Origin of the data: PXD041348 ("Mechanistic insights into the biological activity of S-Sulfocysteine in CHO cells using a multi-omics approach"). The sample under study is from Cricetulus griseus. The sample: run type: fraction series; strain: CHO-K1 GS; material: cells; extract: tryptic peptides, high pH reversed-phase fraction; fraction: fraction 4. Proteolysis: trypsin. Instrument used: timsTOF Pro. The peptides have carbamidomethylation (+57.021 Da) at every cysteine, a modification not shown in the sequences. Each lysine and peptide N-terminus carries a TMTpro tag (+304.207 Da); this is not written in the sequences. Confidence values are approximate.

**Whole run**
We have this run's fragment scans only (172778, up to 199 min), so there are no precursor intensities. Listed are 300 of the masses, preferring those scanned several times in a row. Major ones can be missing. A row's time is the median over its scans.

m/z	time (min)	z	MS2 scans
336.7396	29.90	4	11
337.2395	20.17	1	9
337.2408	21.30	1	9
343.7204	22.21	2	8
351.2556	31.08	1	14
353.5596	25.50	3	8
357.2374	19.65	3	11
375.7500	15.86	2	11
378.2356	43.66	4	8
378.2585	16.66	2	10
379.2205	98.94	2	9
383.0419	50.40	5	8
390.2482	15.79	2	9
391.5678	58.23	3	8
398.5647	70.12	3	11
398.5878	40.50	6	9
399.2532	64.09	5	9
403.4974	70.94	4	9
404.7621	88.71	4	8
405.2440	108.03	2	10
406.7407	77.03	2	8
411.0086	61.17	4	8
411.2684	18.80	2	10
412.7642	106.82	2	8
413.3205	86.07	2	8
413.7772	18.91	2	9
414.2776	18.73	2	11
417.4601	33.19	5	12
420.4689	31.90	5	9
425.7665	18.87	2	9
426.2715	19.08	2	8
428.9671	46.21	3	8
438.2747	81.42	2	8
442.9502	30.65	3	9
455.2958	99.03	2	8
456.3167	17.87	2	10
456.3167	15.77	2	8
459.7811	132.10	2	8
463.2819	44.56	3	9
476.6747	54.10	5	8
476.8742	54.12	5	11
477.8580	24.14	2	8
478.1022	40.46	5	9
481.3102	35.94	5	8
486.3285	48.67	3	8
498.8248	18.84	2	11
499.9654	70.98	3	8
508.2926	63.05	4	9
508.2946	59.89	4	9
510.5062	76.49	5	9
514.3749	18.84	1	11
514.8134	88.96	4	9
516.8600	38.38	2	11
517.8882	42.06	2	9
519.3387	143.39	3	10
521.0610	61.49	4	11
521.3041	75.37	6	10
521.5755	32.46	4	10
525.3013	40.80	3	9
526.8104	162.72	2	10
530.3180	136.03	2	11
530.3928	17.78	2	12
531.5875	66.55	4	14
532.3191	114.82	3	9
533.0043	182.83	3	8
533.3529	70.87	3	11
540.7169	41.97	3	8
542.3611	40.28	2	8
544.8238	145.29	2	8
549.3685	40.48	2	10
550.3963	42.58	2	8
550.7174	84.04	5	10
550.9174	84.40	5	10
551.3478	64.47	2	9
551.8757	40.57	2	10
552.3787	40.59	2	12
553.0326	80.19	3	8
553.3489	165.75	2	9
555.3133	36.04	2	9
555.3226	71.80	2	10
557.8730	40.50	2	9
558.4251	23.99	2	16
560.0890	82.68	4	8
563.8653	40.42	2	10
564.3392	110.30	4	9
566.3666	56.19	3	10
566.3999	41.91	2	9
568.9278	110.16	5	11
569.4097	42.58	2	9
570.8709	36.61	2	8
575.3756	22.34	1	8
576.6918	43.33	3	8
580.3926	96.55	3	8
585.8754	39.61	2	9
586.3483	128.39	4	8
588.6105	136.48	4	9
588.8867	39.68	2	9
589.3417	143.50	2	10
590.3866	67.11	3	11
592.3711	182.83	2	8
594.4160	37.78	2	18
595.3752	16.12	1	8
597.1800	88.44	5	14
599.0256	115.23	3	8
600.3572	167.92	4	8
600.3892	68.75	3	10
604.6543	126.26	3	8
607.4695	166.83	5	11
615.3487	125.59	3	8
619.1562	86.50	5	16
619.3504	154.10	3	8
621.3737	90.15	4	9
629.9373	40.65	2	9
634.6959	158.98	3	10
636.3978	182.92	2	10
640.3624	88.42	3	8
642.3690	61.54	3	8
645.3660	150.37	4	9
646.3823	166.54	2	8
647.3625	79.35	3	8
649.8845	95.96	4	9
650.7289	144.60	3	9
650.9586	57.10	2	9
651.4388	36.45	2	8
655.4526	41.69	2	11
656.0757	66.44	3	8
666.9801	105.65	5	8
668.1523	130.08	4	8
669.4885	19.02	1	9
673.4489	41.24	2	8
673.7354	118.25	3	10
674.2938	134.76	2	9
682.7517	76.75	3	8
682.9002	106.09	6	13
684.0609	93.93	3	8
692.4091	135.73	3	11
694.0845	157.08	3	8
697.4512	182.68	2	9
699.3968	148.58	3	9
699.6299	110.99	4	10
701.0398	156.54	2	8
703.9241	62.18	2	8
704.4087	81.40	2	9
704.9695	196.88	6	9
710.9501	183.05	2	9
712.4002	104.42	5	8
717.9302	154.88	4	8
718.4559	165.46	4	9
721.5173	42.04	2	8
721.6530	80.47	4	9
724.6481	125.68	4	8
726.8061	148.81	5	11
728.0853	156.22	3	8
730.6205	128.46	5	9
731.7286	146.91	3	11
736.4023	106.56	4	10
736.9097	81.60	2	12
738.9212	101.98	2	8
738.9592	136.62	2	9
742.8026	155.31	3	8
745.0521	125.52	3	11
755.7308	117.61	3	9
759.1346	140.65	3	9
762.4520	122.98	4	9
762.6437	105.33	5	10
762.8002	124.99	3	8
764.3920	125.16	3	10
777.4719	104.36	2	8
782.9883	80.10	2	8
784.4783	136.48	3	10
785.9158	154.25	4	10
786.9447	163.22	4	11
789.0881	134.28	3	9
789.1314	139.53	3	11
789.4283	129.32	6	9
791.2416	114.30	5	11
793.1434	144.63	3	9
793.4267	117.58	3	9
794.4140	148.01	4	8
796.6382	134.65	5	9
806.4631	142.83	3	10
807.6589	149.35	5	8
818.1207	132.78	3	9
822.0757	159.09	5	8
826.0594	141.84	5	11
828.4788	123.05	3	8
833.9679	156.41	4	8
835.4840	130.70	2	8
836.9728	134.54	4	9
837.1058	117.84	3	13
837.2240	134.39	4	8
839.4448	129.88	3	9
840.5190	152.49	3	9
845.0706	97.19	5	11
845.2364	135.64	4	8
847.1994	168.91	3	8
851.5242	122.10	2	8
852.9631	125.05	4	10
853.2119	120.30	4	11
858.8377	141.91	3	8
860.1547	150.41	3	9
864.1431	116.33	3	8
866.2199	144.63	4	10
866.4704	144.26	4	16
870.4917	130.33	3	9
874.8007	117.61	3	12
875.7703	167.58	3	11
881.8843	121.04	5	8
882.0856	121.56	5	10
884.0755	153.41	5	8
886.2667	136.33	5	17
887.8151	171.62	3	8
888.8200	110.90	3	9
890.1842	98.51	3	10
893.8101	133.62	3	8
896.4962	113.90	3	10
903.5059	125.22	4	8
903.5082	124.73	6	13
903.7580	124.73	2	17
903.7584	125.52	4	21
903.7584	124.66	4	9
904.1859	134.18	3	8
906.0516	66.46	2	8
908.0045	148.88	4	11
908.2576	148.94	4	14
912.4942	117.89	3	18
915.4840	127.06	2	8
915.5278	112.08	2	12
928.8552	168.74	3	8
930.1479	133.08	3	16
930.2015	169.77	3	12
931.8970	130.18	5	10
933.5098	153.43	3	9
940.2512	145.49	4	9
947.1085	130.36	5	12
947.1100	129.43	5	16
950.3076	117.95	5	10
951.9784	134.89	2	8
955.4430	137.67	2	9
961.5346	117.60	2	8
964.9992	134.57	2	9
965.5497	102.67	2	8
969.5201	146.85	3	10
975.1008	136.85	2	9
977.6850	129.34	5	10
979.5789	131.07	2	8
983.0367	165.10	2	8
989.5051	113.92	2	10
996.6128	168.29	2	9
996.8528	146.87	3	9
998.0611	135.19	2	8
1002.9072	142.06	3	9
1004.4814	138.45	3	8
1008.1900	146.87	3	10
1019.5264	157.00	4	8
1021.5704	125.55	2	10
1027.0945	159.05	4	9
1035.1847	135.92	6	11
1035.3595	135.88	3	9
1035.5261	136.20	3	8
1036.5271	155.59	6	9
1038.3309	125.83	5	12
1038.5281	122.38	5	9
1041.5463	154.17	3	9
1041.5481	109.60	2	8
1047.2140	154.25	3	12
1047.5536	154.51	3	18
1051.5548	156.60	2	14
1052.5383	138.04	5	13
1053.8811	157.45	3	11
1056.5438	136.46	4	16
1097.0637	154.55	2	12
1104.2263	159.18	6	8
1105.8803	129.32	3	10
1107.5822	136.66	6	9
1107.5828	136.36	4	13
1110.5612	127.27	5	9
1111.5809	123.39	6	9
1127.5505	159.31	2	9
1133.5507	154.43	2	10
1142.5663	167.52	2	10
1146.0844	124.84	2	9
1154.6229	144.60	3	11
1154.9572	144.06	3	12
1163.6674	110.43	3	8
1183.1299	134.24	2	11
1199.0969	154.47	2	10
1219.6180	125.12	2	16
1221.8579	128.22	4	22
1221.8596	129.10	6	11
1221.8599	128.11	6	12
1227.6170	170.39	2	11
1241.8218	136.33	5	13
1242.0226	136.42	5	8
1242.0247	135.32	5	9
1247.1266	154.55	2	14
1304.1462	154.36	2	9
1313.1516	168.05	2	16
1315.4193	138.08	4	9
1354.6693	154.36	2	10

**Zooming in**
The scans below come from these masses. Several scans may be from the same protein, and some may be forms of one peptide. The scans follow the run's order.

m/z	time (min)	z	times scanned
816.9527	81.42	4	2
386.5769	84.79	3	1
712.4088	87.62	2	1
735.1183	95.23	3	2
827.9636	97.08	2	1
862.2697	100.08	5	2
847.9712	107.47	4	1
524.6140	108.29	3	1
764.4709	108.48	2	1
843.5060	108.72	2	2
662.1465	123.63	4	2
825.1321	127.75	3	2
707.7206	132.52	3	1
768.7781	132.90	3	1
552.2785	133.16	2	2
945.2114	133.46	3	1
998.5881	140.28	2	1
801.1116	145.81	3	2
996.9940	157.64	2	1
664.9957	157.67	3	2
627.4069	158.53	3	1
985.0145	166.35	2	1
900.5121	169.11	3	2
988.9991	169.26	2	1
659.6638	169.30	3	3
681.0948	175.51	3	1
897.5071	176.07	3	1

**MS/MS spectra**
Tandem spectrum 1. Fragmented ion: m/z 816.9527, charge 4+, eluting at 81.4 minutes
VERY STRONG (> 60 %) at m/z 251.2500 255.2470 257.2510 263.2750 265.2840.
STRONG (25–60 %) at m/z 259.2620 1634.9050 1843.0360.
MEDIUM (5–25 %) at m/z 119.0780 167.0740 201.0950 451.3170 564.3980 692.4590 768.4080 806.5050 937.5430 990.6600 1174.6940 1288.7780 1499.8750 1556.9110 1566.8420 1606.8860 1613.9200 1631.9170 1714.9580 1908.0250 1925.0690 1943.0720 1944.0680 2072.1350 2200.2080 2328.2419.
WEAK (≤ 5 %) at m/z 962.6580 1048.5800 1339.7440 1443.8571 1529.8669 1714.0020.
Peptide matches:
  GPVKPSGGPGGGGTQTQQQMNQLK 0.99
Ion assignments: 451.3170 -> y(1); 564.3980 -> y(2); 692.4590 -> y(3); 806.5050 -> y(4); 937.5430 -> y(5); 962.6580 -> a(4); 990.6600 -> b(4); 1048.5800 -> y(6)-NH3; 1288.7780 -> b(8); 1499.8750 -> b(11); 1556.9110 -> b(12); 1613.9200 -> b(13); 1714.9580 -> b(14); 1843.0360 -> b(15); 1944.0680 -> b(16); 2072.1350 -> b(17); 2200.2080 -> b(18); 2328.2419 -> b(19)

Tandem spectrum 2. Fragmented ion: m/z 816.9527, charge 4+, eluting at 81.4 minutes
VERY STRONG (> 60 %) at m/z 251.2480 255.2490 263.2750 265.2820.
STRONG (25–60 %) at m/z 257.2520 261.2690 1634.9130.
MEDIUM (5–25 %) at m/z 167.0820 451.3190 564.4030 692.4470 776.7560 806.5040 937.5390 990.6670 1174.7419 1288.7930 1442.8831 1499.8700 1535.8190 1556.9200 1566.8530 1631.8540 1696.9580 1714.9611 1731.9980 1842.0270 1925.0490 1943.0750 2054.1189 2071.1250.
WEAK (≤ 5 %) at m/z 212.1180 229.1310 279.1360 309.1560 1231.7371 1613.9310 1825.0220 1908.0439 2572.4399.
Same precursor as scan 1 and at about the same time. Recurring here: scan 1's b(11), b(12), b(13), b(14), y(1), y(2), y(4) and y(5).
Peptide matches:
  GPVKPSGGPGGGGTQTQQQMNQLK 0.99
Ion assignments: 451.3190 -> y(1); 564.4030 -> y(2); 806.5040 -> y(4); 937.5390 -> y(5); 990.6670 -> b(4); 1174.7419 -> b(6); 1288.7930 -> b(8); 1442.8831 -> b(10); 1499.8700 -> b(11); 1556.9200 -> b(12); 1613.9310 -> b(13); 1696.9580 -> b(14)-H2O; 1714.9611 -> b(14); 1825.0220 -> b(15)-H2O; 2054.1189 -> b(17)-H2O

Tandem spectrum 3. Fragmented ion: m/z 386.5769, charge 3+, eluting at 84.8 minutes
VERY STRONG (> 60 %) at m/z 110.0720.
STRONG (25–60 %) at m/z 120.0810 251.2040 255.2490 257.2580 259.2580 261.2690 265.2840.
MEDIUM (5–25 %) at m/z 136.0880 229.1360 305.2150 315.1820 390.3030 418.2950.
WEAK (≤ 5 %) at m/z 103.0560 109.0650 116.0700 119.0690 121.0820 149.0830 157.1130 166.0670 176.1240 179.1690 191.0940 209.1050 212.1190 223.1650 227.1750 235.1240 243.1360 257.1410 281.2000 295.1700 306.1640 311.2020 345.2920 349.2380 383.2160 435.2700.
Peptide matches:
  LPAHFLR 0.75
Ion assignments: 110.0720 -> Imm-H; 120.0810 -> Imm-F; 305.2150 -> tag ion; 390.3030 -> a(1); 418.2950 -> b(1); 435.2700 -> y(3)

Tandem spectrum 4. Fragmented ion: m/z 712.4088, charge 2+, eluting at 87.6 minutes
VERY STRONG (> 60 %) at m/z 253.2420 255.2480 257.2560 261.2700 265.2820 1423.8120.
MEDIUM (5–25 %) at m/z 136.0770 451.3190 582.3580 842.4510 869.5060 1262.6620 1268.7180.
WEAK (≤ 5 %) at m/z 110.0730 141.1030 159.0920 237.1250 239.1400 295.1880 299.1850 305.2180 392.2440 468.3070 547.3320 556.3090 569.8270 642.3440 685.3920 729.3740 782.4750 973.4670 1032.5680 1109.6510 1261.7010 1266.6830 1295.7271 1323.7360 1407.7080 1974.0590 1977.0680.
Peptide matches:
  SYSSLMK 0.90
Ion assignments: 136.0770 -> Imm-Y; 392.2440 -> b(1); 451.3190 -> y(1); 582.3580 -> y(2); 642.3440 -> b(3); 729.3740 -> b(4); 782.4750 -> y(4); 842.4510 -> b(5); 869.5060 -> y(5); 1032.5680 -> y(6); 1423.8120 -> parent

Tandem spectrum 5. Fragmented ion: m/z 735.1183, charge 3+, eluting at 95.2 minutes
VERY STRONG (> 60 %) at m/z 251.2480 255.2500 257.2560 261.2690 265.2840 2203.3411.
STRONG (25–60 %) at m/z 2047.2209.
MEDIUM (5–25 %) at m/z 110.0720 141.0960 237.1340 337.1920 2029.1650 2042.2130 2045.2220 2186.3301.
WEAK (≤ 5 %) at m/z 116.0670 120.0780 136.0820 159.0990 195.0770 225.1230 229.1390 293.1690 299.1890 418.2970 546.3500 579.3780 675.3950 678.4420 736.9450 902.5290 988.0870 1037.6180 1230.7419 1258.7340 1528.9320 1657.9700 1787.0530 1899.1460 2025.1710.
Peptide matches:
  LQEQVLSRPAVVQK 0.90
Ion assignments: 418.2970 -> b(1); 546.3500 -> b(2); 579.3780 -> y(2); 675.3950 -> b(3); 678.4420 -> y(3); 902.5290 -> b(5); 1230.7419 -> a(8); 1258.7340 -> b(8); 1528.9320 -> y(11); 1657.9700 -> y(12)

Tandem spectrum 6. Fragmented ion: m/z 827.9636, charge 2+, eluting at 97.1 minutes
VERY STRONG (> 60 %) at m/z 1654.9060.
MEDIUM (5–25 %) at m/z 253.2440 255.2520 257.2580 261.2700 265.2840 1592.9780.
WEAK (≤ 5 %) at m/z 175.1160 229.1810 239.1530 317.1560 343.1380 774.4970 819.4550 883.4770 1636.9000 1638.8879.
Peptide matches:
  TGNFISTSASLPR 0.60
Ion assignments: 175.1160 -> y(1); 819.4550 -> parent-NH3^2+; 1654.9060 -> parent

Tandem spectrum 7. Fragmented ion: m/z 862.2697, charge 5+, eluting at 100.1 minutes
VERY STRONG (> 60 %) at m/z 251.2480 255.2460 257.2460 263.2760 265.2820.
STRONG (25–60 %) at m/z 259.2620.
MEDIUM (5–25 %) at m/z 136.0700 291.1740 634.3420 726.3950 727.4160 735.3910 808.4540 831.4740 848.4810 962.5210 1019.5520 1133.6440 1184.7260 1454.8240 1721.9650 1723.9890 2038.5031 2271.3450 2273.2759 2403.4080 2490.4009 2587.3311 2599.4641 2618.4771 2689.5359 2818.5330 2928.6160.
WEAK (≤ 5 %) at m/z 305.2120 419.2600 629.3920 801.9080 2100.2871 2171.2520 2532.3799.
Peptide matches:
  NTNTINNGTQQQAQSMTATIKPGDDWKK 0.90
Ion assignments: 305.2120 -> tag ion; 419.2600 -> b(1); 629.3920 -> y(8)^3+; 634.3420 -> b(3); 727.4160 -> y(7)^2+; 735.3910 -> b(4); 848.4810 -> b(5); 962.5210 -> b(6); 1184.7260 -> y(4); 2100.2871 -> y(10); 2403.4080 -> y(13); 2490.4009 -> y(14); 2618.4771 -> y(15); 2689.5359 -> y(16); 2928.6160 -> y(18)-NH3

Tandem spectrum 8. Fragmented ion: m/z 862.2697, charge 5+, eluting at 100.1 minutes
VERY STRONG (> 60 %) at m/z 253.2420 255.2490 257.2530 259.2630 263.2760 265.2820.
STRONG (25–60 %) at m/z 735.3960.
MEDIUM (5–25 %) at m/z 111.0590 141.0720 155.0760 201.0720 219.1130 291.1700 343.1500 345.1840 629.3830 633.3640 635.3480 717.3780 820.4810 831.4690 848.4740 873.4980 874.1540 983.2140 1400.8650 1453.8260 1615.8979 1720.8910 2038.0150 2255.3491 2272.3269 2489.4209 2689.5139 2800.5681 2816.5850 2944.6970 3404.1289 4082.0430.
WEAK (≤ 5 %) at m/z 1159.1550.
The same precursor as scan 7 and at about the same time. Shared peaks include scan 7's b(4), b(5), y(8)^3+ and y(16).
Peptide matches:
  NTNTINNGTQQQAQSMTATIKPGDDWKK 0.90
Ion assignments: 629.3830 -> y(8)^3+; 717.3780 -> b(4)-H2O; 735.3960 -> b(4); 820.4810 -> a(5); 848.4740 -> b(5); 873.4980 -> y(15)^3+; 1453.8260 -> y(7); 2272.3269 -> y(12); 2689.5139 -> y(16); 2800.5681 -> y(17)-NH3

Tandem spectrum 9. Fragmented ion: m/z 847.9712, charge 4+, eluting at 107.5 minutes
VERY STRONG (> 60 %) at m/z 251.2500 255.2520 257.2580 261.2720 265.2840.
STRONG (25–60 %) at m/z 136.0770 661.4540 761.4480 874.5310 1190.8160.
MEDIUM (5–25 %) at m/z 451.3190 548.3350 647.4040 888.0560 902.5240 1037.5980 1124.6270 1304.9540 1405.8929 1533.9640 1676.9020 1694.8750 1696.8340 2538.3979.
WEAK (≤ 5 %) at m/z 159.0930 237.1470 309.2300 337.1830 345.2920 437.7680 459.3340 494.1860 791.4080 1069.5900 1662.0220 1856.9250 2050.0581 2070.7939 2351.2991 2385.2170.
Peptide matches:
  SGVVNIYSQDSCLQQTNPKPIK 0.99
Ion assignments: 136.0770 -> Imm-Y; 451.3190 -> y(1); 494.1860 -> YSQD internal; 548.3350 -> b(3); 647.4040 -> b(4); 661.4540 -> y(3); 761.4480 -> b(5); 874.5310 -> b(6); 888.0560 -> y(10)^2+; 1037.5980 -> b(7); 1124.6270 -> b(8); 1190.8160 -> y(5); 1405.8929 -> y(7); 1533.9640 -> y(8); 1662.0220 -> y(9)

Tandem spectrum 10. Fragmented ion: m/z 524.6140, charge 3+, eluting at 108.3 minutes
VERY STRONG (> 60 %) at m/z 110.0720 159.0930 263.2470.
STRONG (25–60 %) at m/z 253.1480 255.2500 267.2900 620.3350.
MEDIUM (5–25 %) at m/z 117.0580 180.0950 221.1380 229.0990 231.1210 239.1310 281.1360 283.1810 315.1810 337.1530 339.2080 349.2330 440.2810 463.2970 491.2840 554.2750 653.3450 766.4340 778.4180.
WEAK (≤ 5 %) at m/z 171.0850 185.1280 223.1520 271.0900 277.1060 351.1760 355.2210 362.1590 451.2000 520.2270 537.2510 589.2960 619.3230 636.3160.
Peptide matches:
  WEWLVNQHR 0.70
Ion assignments: 110.0720 -> Imm-H; 159.0930 -> Imm-W; 463.2970 -> a(1); 491.2840 -> b(1); 537.2510 -> y(4)-NH3; 554.2750 -> y(4); 620.3350 -> b(2); 636.3160 -> y(5)-NH3; 653.3450 -> y(5); 766.4340 -> y(6); 778.4180 -> a(3)

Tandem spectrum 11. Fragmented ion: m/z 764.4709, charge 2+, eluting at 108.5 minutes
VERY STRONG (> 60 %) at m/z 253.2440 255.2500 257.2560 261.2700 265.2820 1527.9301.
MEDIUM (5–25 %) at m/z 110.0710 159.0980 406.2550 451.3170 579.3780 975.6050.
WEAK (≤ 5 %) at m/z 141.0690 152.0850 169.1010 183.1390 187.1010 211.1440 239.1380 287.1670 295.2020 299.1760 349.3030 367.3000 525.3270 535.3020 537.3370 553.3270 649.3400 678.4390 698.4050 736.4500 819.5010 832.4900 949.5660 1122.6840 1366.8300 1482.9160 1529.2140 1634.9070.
Peptide matches:
  TFPLSVQK 0.75
Ion assignments: 406.2550 -> b(1); 451.3170 -> y(1); 525.3270 -> a(2); 553.3270 -> b(2); 579.3780 -> y(2); 678.4390 -> y(3); 832.4900 -> b(5)-H2O; 949.5660 -> b(6); 975.6050 -> y(6); 1122.6840 -> y(7); 1527.9301 -> parent

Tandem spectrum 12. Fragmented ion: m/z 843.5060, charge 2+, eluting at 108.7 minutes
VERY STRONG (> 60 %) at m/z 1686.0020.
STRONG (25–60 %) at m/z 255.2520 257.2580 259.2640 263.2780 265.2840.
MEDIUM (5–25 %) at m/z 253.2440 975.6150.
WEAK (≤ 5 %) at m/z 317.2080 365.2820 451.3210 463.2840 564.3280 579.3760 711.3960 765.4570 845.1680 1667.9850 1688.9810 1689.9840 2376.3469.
Peptide matches:
  SATFPLSVQK 0.90
Ion assignments: 451.3210 -> y(1); 463.2840 -> b(2); 564.3280 -> b(3); 579.3760 -> y(2); 711.3960 -> b(4); 975.6150 -> y(6); 1686.0020 -> parent

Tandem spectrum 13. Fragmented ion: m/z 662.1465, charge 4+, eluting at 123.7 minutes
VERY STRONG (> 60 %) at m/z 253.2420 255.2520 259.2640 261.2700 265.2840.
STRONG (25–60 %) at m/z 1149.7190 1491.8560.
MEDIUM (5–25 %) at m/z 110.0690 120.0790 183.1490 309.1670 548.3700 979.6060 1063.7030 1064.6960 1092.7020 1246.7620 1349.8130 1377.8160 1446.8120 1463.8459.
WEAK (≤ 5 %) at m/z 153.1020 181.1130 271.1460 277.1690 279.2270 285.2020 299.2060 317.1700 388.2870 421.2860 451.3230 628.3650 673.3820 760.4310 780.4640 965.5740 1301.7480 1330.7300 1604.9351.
Peptide matches:
  KEMSSSTLNLVVAGAPK isolated at M+1 0.25
  AVAREESGKPGAHVPVK isolated at M+1 0.10
The evidence is split between these peptides.
Ion assignments for the leading candidate: 451.3230 -> y(1); 548.3700 -> y(2); 979.6060 -> b(3)-H2O

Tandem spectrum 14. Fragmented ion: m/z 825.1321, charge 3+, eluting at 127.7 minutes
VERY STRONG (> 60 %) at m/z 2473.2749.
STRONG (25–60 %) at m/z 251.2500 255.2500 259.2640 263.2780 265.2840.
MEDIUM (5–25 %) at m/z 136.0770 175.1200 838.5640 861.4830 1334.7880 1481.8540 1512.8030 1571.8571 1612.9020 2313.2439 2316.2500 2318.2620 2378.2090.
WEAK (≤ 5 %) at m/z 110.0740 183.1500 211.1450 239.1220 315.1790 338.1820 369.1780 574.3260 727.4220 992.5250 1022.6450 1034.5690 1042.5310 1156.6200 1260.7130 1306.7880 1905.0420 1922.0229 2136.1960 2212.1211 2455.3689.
Peptide matches:
  TKPSPSQFMPLVVDYR 0.99
Ion assignments: 136.0770 -> Imm-Y; 175.1200 -> y(1); 338.1820 -> y(2); 838.5640 -> b(2); 861.4830 -> y(7); 992.5250 -> y(8); 1022.6450 -> b(4); 1034.5690 -> y(15)^2+; 1334.7880 -> b(7); 1481.8540 -> b(8); 1612.9020 -> b(9); 2136.1960 -> b(14)

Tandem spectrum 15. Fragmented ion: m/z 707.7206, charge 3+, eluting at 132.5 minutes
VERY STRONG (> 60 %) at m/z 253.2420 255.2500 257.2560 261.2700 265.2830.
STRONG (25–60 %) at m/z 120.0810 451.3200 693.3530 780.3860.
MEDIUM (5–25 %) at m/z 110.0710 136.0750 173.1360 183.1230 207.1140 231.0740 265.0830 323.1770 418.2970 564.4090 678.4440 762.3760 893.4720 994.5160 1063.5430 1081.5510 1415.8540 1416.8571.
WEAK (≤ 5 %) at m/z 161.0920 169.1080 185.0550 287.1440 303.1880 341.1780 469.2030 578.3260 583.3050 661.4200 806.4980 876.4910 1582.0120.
Peptide matches:
  LCDSLTSFSQNLK 0.99
Ion assignments: 120.0810 -> Imm-F; 418.2970 -> b(1); 451.3200 -> y(1); 564.4090 -> y(2); 578.3260 -> b(2); 661.4200 -> y(3)-NH3; 678.4440 -> y(3); 693.3530 -> b(3); 762.3760 -> b(4)-H2O; 780.3860 -> b(4); 806.4980 -> y(4); 893.4720 -> b(5); 994.5160 -> b(6); 1063.5430 -> b(7)-H2O; 1081.5510 -> b(7)

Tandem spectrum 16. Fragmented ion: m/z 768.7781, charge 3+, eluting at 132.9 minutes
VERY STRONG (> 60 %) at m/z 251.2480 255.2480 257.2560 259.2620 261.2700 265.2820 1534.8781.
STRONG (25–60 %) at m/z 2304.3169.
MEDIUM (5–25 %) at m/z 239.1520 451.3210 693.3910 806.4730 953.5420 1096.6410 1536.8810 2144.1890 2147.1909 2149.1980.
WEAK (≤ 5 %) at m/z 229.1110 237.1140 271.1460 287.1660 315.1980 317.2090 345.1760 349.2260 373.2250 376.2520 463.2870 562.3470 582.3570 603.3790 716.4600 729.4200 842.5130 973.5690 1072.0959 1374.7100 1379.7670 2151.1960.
Peptide matches:
  AINLITYDDRFNLK 0.85
Ion assignments: 376.2520 -> b(1); 451.3210 -> y(1); 603.3790 -> b(3); 716.4600 -> b(4); 1096.6410 -> y(6); 2304.3169 -> parent

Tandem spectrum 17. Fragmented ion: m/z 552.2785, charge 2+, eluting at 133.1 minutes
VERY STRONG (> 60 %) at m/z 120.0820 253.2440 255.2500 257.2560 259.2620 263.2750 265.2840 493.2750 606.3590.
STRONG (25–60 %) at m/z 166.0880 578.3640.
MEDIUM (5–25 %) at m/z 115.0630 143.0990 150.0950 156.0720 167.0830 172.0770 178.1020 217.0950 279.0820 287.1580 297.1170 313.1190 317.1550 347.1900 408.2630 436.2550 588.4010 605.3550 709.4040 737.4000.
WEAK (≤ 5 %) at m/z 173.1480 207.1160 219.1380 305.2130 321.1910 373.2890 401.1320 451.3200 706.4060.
Peptide matches:
  MGIMNSF 0.95
Ion assignments: 120.0820 -> Imm-F; 166.0880 -> y(1); 305.2130 -> tag ion; 408.2630 -> a(1); 436.2550 -> b(1); 493.2750 -> b(2); 578.3640 -> a(3); 606.3590 -> b(3); 709.4040 -> a(4); 737.4000 -> b(4)

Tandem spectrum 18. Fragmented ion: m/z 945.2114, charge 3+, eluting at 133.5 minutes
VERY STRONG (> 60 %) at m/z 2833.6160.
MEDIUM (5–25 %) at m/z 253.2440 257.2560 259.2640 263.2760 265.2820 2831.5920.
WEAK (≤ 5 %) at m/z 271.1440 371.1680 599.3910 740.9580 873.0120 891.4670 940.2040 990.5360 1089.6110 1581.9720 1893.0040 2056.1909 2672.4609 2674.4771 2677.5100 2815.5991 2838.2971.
Peptide matches:
  MNNINVVYTPWSNLKK 0.90
Ion assignments: 599.3910 -> y(5)^2+; 740.9580 -> y(7)^2+; 873.0120 -> y(9)^2+; 891.4670 -> b(5); 990.5360 -> b(6); 1089.6110 -> b(7); 1581.9720 -> y(8); 2833.6160 -> parent

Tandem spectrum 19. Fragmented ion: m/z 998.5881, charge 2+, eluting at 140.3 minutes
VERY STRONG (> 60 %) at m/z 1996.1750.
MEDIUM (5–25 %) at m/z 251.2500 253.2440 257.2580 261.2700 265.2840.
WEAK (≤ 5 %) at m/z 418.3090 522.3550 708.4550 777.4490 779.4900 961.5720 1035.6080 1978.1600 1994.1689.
Peptide matches:
  IVMEAIQQASVAK 0.90
Ion assignments: 522.3550 -> y(2); 708.4550 -> y(4); 777.4490 -> b(4); 779.4900 -> y(5); 961.5720 -> b(6); 1035.6080 -> y(7); 1996.1750 -> parent

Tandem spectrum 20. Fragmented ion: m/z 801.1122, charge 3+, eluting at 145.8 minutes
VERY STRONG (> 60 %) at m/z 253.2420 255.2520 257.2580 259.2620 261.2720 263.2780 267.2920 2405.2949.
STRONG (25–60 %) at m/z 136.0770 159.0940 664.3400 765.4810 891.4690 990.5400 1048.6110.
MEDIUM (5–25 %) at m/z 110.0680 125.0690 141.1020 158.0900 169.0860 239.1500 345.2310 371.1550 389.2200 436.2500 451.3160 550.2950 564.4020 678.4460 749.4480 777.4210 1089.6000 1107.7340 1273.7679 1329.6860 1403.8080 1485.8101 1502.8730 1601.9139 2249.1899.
Compared with scan 18, this peptide measures about 432.30 Da lighter. The peaks in common include scan 18's b(5), b(6) and b(7).
Peptide matches:
  MNNINVVYTPWSNLK 0.99
Ion assignments: 136.0770 -> Imm-Y; 159.0940 -> Imm-W; 436.2500 -> b(1); 451.3160 -> y(1); 550.2950 -> b(2); 564.4020 -> y(2); 664.3400 -> b(3); 678.4460 -> y(3); 765.4810 -> y(4); 777.4210 -> b(4); 891.4690 -> b(5); 990.5400 -> b(6); 1048.6110 -> y(6); 1089.6000 -> b(7)

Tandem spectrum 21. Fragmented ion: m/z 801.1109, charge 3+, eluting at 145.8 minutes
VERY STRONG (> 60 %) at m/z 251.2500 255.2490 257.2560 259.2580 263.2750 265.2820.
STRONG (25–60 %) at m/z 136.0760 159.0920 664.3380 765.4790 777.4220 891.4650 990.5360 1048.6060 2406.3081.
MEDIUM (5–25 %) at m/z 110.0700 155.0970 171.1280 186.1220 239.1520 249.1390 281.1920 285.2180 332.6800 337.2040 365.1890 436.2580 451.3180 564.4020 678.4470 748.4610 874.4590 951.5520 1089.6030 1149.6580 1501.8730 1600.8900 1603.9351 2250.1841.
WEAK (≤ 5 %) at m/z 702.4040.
The same precursor as scan 20 and at about the same time. Shared peaks include that scan's b(5), b(6), b(7), y(1), y(2), y(3), y(4) and y(6).
Peptide matches:
  MNNINVVYTPWSNLK 0.99
Ion assignments: 136.0760 -> Imm-Y; 159.0920 -> Imm-W; 436.2580 -> b(1); 451.3180 -> y(1); 564.4020 -> y(2); 664.3380 -> b(3); 678.4470 -> y(3); 765.4790 -> y(4); 777.4220 -> b(4); 891.4650 -> b(5); 951.5520 -> y(5); 990.5360 -> b(6); 1048.6060 -> y(6); 1089.6030 -> b(7); 1149.6580 -> y(7)

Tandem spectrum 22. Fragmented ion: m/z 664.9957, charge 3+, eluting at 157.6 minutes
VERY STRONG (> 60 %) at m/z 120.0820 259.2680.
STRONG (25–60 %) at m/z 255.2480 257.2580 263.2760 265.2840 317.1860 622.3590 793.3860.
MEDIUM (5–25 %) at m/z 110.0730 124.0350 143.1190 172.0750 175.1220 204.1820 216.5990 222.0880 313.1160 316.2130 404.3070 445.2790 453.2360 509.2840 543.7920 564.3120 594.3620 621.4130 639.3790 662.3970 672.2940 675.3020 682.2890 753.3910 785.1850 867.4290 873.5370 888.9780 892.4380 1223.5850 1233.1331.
Peptide matches:
  M[+15.9949]GIMNSFVNDIFER 0.99
Ion assignments: 120.0820 -> Imm-F; 175.1220 -> y(1); 564.3120 -> y(4); 594.3620 -> a(3); 622.3590 -> b(3); 753.3910 -> b(4); 793.3860 -> y(6); 867.4290 -> b(5); 892.4380 -> y(7); 1223.5850 -> y(10)-NH3

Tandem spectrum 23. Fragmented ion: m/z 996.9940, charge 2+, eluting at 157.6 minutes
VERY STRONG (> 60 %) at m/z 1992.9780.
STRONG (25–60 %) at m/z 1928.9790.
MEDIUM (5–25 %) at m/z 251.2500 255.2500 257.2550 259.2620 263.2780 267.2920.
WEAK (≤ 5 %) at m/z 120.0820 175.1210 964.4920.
Peptide matches:
  M[+15.9949]GIMNSFVNDIFER 0.35
  MGIM[+15.9949]NSFVNDIFER 0.25
The fragments leave the site open.
Ion assignments for the leading candidate: 120.0820 -> Imm-F; 175.1210 -> y(1); 1992.9780 -> parent

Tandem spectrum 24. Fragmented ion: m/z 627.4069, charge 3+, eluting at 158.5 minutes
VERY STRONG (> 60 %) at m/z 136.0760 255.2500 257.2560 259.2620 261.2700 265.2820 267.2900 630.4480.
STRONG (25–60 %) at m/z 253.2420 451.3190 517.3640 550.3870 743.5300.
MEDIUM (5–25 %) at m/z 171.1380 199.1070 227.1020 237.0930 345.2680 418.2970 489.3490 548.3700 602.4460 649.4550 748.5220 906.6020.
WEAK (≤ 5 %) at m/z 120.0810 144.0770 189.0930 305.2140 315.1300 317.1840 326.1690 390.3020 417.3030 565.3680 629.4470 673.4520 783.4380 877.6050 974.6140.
Peptide matches:
  LVILYPEVVVK 0.99
Ion assignments: 136.0760 -> Imm-Y; 305.2140 -> tag ion; 326.1690 -> PEV internal; 390.3020 -> a(1); 418.2970 -> b(1); 451.3190 -> y(1); 517.3640 -> b(2); 550.3870 -> y(2); 630.4480 -> b(3); 649.4550 -> y(3); 743.5300 -> b(4); 748.5220 -> y(4); 906.6020 -> b(5); 974.6140 -> y(6)

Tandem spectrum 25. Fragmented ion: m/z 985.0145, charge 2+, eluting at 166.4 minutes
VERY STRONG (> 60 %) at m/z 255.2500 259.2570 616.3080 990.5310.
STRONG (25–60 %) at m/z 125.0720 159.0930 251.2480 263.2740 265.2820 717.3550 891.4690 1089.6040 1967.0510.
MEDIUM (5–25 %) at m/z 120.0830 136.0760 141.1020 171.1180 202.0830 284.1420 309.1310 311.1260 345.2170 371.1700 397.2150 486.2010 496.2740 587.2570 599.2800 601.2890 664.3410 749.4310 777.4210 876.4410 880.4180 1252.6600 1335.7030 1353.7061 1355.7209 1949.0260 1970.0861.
Compared with scan 21, this peptide measures about 432.30 Da lighter. Shared peaks include scan 21's b(3), b(4), b(5), b(6) and b(7). Moved by the same mass: scan 21's y(6) to 616.3080 (y(5) here), y(7) to 717.3550 (y(6) here).
Peptide matches:
  MNNINVVYTPWSNL 0.99
Ion assignments: 136.0760 -> Imm-Y; 159.0930 -> Imm-W; 202.0830 -> SN internal; 371.1700 -> PWS internal; 599.2800 -> y(5)-NH3; 616.3080 -> y(5); 664.3410 -> b(3); 717.3550 -> y(6); 749.4310 -> a(4); 777.4210 -> b(4); 880.4180 -> y(7); 891.4690 -> b(5); 990.5310 -> b(6); 1089.6040 -> b(7); 1252.6600 -> b(8); 1335.7030 -> b(9)-H2O; 1353.7061 -> b(9)

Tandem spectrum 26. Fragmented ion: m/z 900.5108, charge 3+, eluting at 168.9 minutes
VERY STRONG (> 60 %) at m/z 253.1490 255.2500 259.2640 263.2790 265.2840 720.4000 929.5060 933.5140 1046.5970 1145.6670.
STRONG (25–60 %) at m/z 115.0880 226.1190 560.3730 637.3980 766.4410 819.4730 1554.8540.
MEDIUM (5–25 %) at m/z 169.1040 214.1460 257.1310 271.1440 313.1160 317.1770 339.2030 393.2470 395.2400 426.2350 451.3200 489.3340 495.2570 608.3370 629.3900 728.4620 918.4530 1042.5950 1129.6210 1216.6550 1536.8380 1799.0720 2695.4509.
Peptide matches:
  LAACVNLVPQISSIYEWK 0.99
Ion assignments: 226.1190 -> PQ internal; 339.2030 -> PQI internal; 426.2350 -> PQIS internal; 451.3200 -> y(1); 489.3340 -> b(2); 560.3730 -> b(3); 637.3980 -> y(2); 720.4000 -> b(4); 766.4410 -> y(3); 819.4730 -> b(5); 929.5060 -> y(4); 933.5140 -> b(6); 1042.5950 -> y(5); 1046.5970 -> b(7); 1129.6210 -> y(6); 1145.6670 -> b(8); 1216.6550 -> y(7); 1536.8380 -> y(10)-H2O; 1554.8540 -> y(10)

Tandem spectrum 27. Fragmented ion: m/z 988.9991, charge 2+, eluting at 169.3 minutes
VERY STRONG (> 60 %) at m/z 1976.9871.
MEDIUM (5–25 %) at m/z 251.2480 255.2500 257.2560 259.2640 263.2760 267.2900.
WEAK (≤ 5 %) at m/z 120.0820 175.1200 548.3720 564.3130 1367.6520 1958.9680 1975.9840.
Peptide matches:
  MGIMNSFVNDIFER 0.60
Ion assignments: 120.0820 -> Imm-F; 175.1200 -> y(1); 564.3130 -> y(4); 1976.9871 -> parent

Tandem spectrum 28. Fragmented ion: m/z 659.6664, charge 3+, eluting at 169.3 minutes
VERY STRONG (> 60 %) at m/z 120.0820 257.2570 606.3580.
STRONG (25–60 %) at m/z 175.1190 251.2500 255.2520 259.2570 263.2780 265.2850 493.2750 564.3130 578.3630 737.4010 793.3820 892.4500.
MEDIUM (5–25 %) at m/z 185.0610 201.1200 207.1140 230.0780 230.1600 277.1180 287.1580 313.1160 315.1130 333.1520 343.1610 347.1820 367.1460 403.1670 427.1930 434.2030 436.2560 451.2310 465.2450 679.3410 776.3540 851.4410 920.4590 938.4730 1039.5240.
Against scan 22, the neutral mass is about 15.99 Da lighter. Shared peaks include scan 22's y(1), y(4), y(6) and y(7). Shifted by that mass: that scan's b(3) to 606.3580, b(4) to 737.4010, b(5) to 851.4410.
Peptide matches:
  MGIMNSFVNDIFER 0.99
Ion assignments: 120.0820 -> Imm-F; 175.1190 -> y(1); 230.0780 -> ND internal; 277.1180 -> FE internal; 343.1610 -> NDI internal; 434.2030 -> y(3)-NH3; 436.2560 -> b(1); 451.2310 -> y(3); 493.2750 -> b(2); 564.3130 -> y(4); 578.3630 -> a(3); 606.3580 -> b(3); 679.3410 -> y(5); 737.4010 -> b(4); 776.3540 -> y(6)-NH3; 793.3820 -> y(6); 851.4410 -> b(5); 892.4500 -> y(7); 920.4590 -> b(6)-H2O; 938.4730 -> b(6); 1039.5240 -> y(8)

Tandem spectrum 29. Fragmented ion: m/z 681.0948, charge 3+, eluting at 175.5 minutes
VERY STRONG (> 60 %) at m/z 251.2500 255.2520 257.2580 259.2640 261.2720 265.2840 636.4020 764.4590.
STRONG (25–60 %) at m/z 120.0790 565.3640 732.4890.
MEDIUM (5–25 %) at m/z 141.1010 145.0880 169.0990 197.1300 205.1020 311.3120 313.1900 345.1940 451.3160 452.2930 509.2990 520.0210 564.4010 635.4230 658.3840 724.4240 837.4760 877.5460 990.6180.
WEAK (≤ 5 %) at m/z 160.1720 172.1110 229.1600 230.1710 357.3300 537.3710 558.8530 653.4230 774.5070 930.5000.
Peptide matches:
  FLAQILTAFPALK 0.99
Ion assignments: 120.0790 -> Imm-F; 451.3160 -> y(1); 537.3710 -> a(2); 564.4010 -> y(2); 565.3640 -> b(2); 636.4020 -> b(3); 732.4890 -> y(4); 764.4590 -> b(4); 877.5460 -> b(5); 990.6180 -> b(6)

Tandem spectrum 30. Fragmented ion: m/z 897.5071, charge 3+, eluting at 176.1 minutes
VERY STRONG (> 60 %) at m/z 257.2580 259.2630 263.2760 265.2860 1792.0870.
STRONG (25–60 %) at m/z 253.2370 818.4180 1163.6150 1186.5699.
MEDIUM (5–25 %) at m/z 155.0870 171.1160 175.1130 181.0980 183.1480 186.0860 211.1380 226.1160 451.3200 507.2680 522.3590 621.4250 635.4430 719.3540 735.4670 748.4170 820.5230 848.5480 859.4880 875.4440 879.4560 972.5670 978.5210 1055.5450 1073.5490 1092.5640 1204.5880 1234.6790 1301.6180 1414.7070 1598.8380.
Peptide matches:
  SDPDVGPTMPLLAMLLNGLK 0.99
Ion assignments: 451.3200 -> y(1); 507.2680 -> b(2); 621.4250 -> y(3); 719.3540 -> b(4); 735.4670 -> y(4); 818.4180 -> b(5); 848.5480 -> y(5); 875.4440 -> b(6); 1055.5450 -> b(8)-H2O; 1073.5490 -> b(8); 1186.5699 -> b(9)-H2O; 1204.5880 -> b(9); 1301.6180 -> b(10); 1414.7070 -> b(11); 1598.8380 -> b(13)

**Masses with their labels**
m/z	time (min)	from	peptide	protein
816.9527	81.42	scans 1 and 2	GPVKPSGGPGGGGTQTQQQMNQLK	Ddx6
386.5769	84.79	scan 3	LPAHFLR (uncertain)	Mrpl28, if the peptide is right
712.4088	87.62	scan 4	SYSSLMK	Ccdc25
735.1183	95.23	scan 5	LQEQVLSRPAVVQK	Mrpl28
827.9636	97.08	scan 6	TGNFISTSASLPR (uncertain)	Utp18, if the peptide is right
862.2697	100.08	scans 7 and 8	NTNTINNGTQQQAQSMTATIKPGDDWKK	Ddx6
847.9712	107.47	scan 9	SGVVNIYSQDSCLQQTNPKPIK	Utp18
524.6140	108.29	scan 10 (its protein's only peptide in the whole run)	WEWLVNQHR (uncertain)	Sf3b5, if the peptide is right (rests on one peptide)
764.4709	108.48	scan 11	TFPLSVQK (uncertain)	Ddx6, if the peptide is right
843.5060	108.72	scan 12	SATFPLSVQK	Ddx6
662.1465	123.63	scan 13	KEMSSSTLNLVVAGAPK isolated at M+1 (only a guess)	Polynucleotide phosphorylase 1 (A0A061IPL2), if the peptide is right
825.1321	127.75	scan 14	TKPSPSQFMPLVVDYR	Polynucleotide phosphorylase 1 (A0A061IPL2)
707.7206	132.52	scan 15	LCDSLTSFSQNLK	Glod4
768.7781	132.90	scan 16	AINLITYDDRFNLK	Ddx6
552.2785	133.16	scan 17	MGIMNSF	Histone H4 (G3HPV7)
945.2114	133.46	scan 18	MNNINVVYTPWSNLKK	Ccdc25
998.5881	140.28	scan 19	IVMEAIQQASVAK	Polynucleotide phosphorylase 1 (A0A061IPL2)
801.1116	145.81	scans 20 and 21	MNNINVVYTPWSNLK	Ccdc25
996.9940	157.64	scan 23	M[+15.9949]GIMNSFVNDIFER (only a guess)	Histone H4 (G3HPV7), if the peptide is right
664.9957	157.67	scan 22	M[+15.9949]GIMNSFVNDIFER	Histone H4 (G3HPV7)
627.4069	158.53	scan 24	LVILYPEVVVK	Glod4
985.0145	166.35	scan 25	MNNINVVYTPWSNL	Ccdc25
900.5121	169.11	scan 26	LAACVNLVPQISSIYEWK	Cuta
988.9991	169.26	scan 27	MGIMNSFVNDIFER (uncertain)	Histone H4 (G3HPV7), if the peptide is right
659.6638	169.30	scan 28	MGIMNSFVNDIFER	Histone H4 (G3HPV7)
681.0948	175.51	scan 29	FLAQILTAFPALK	Glod4
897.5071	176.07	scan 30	SDPDVGPTMPLLAMLLNGLK	Glod4

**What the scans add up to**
- Scans 1, 2, 7, 8, 12 and 16: 4 peptides of Probable ATP-dependent RNA helicase DDX6 (Ddx6, G3I5T3). These scans cover residues 23-74, 277-286 and 434-447 of its 483 residues. Scan 11 may belong here too.
- Scans 4, 18, 20, 21 and 25: 4 peptides of Coiled-coil domain-containing protein 25 (Ccdc25, A0A8C2M417). These scans cover residues 85-100 and 185-191 of its 208 residues.
- Scans 14 and 19: 2 peptides of Polynucleotide phosphorylase 1 (H671_1g2803, A0A061IPL2). These scans cover residues 94-109 and 581-593 of its 1527 residues. Scan 13 may belong here too.
- Scans 15, 24, 29 and 30: 4 peptides of Component of gems 4 (Glod4, G3HTG6). These scans cover residues 205-224, 348-360, 552-562 and 577-589 of its 1058 residues.
- Scans 17, 22 and 28: 2 peptides of Histone H4 (I79_012828, G3HPV7). These scans cover residues 1-14 of its 199 residues. Scans 23 and 27 may belong here too.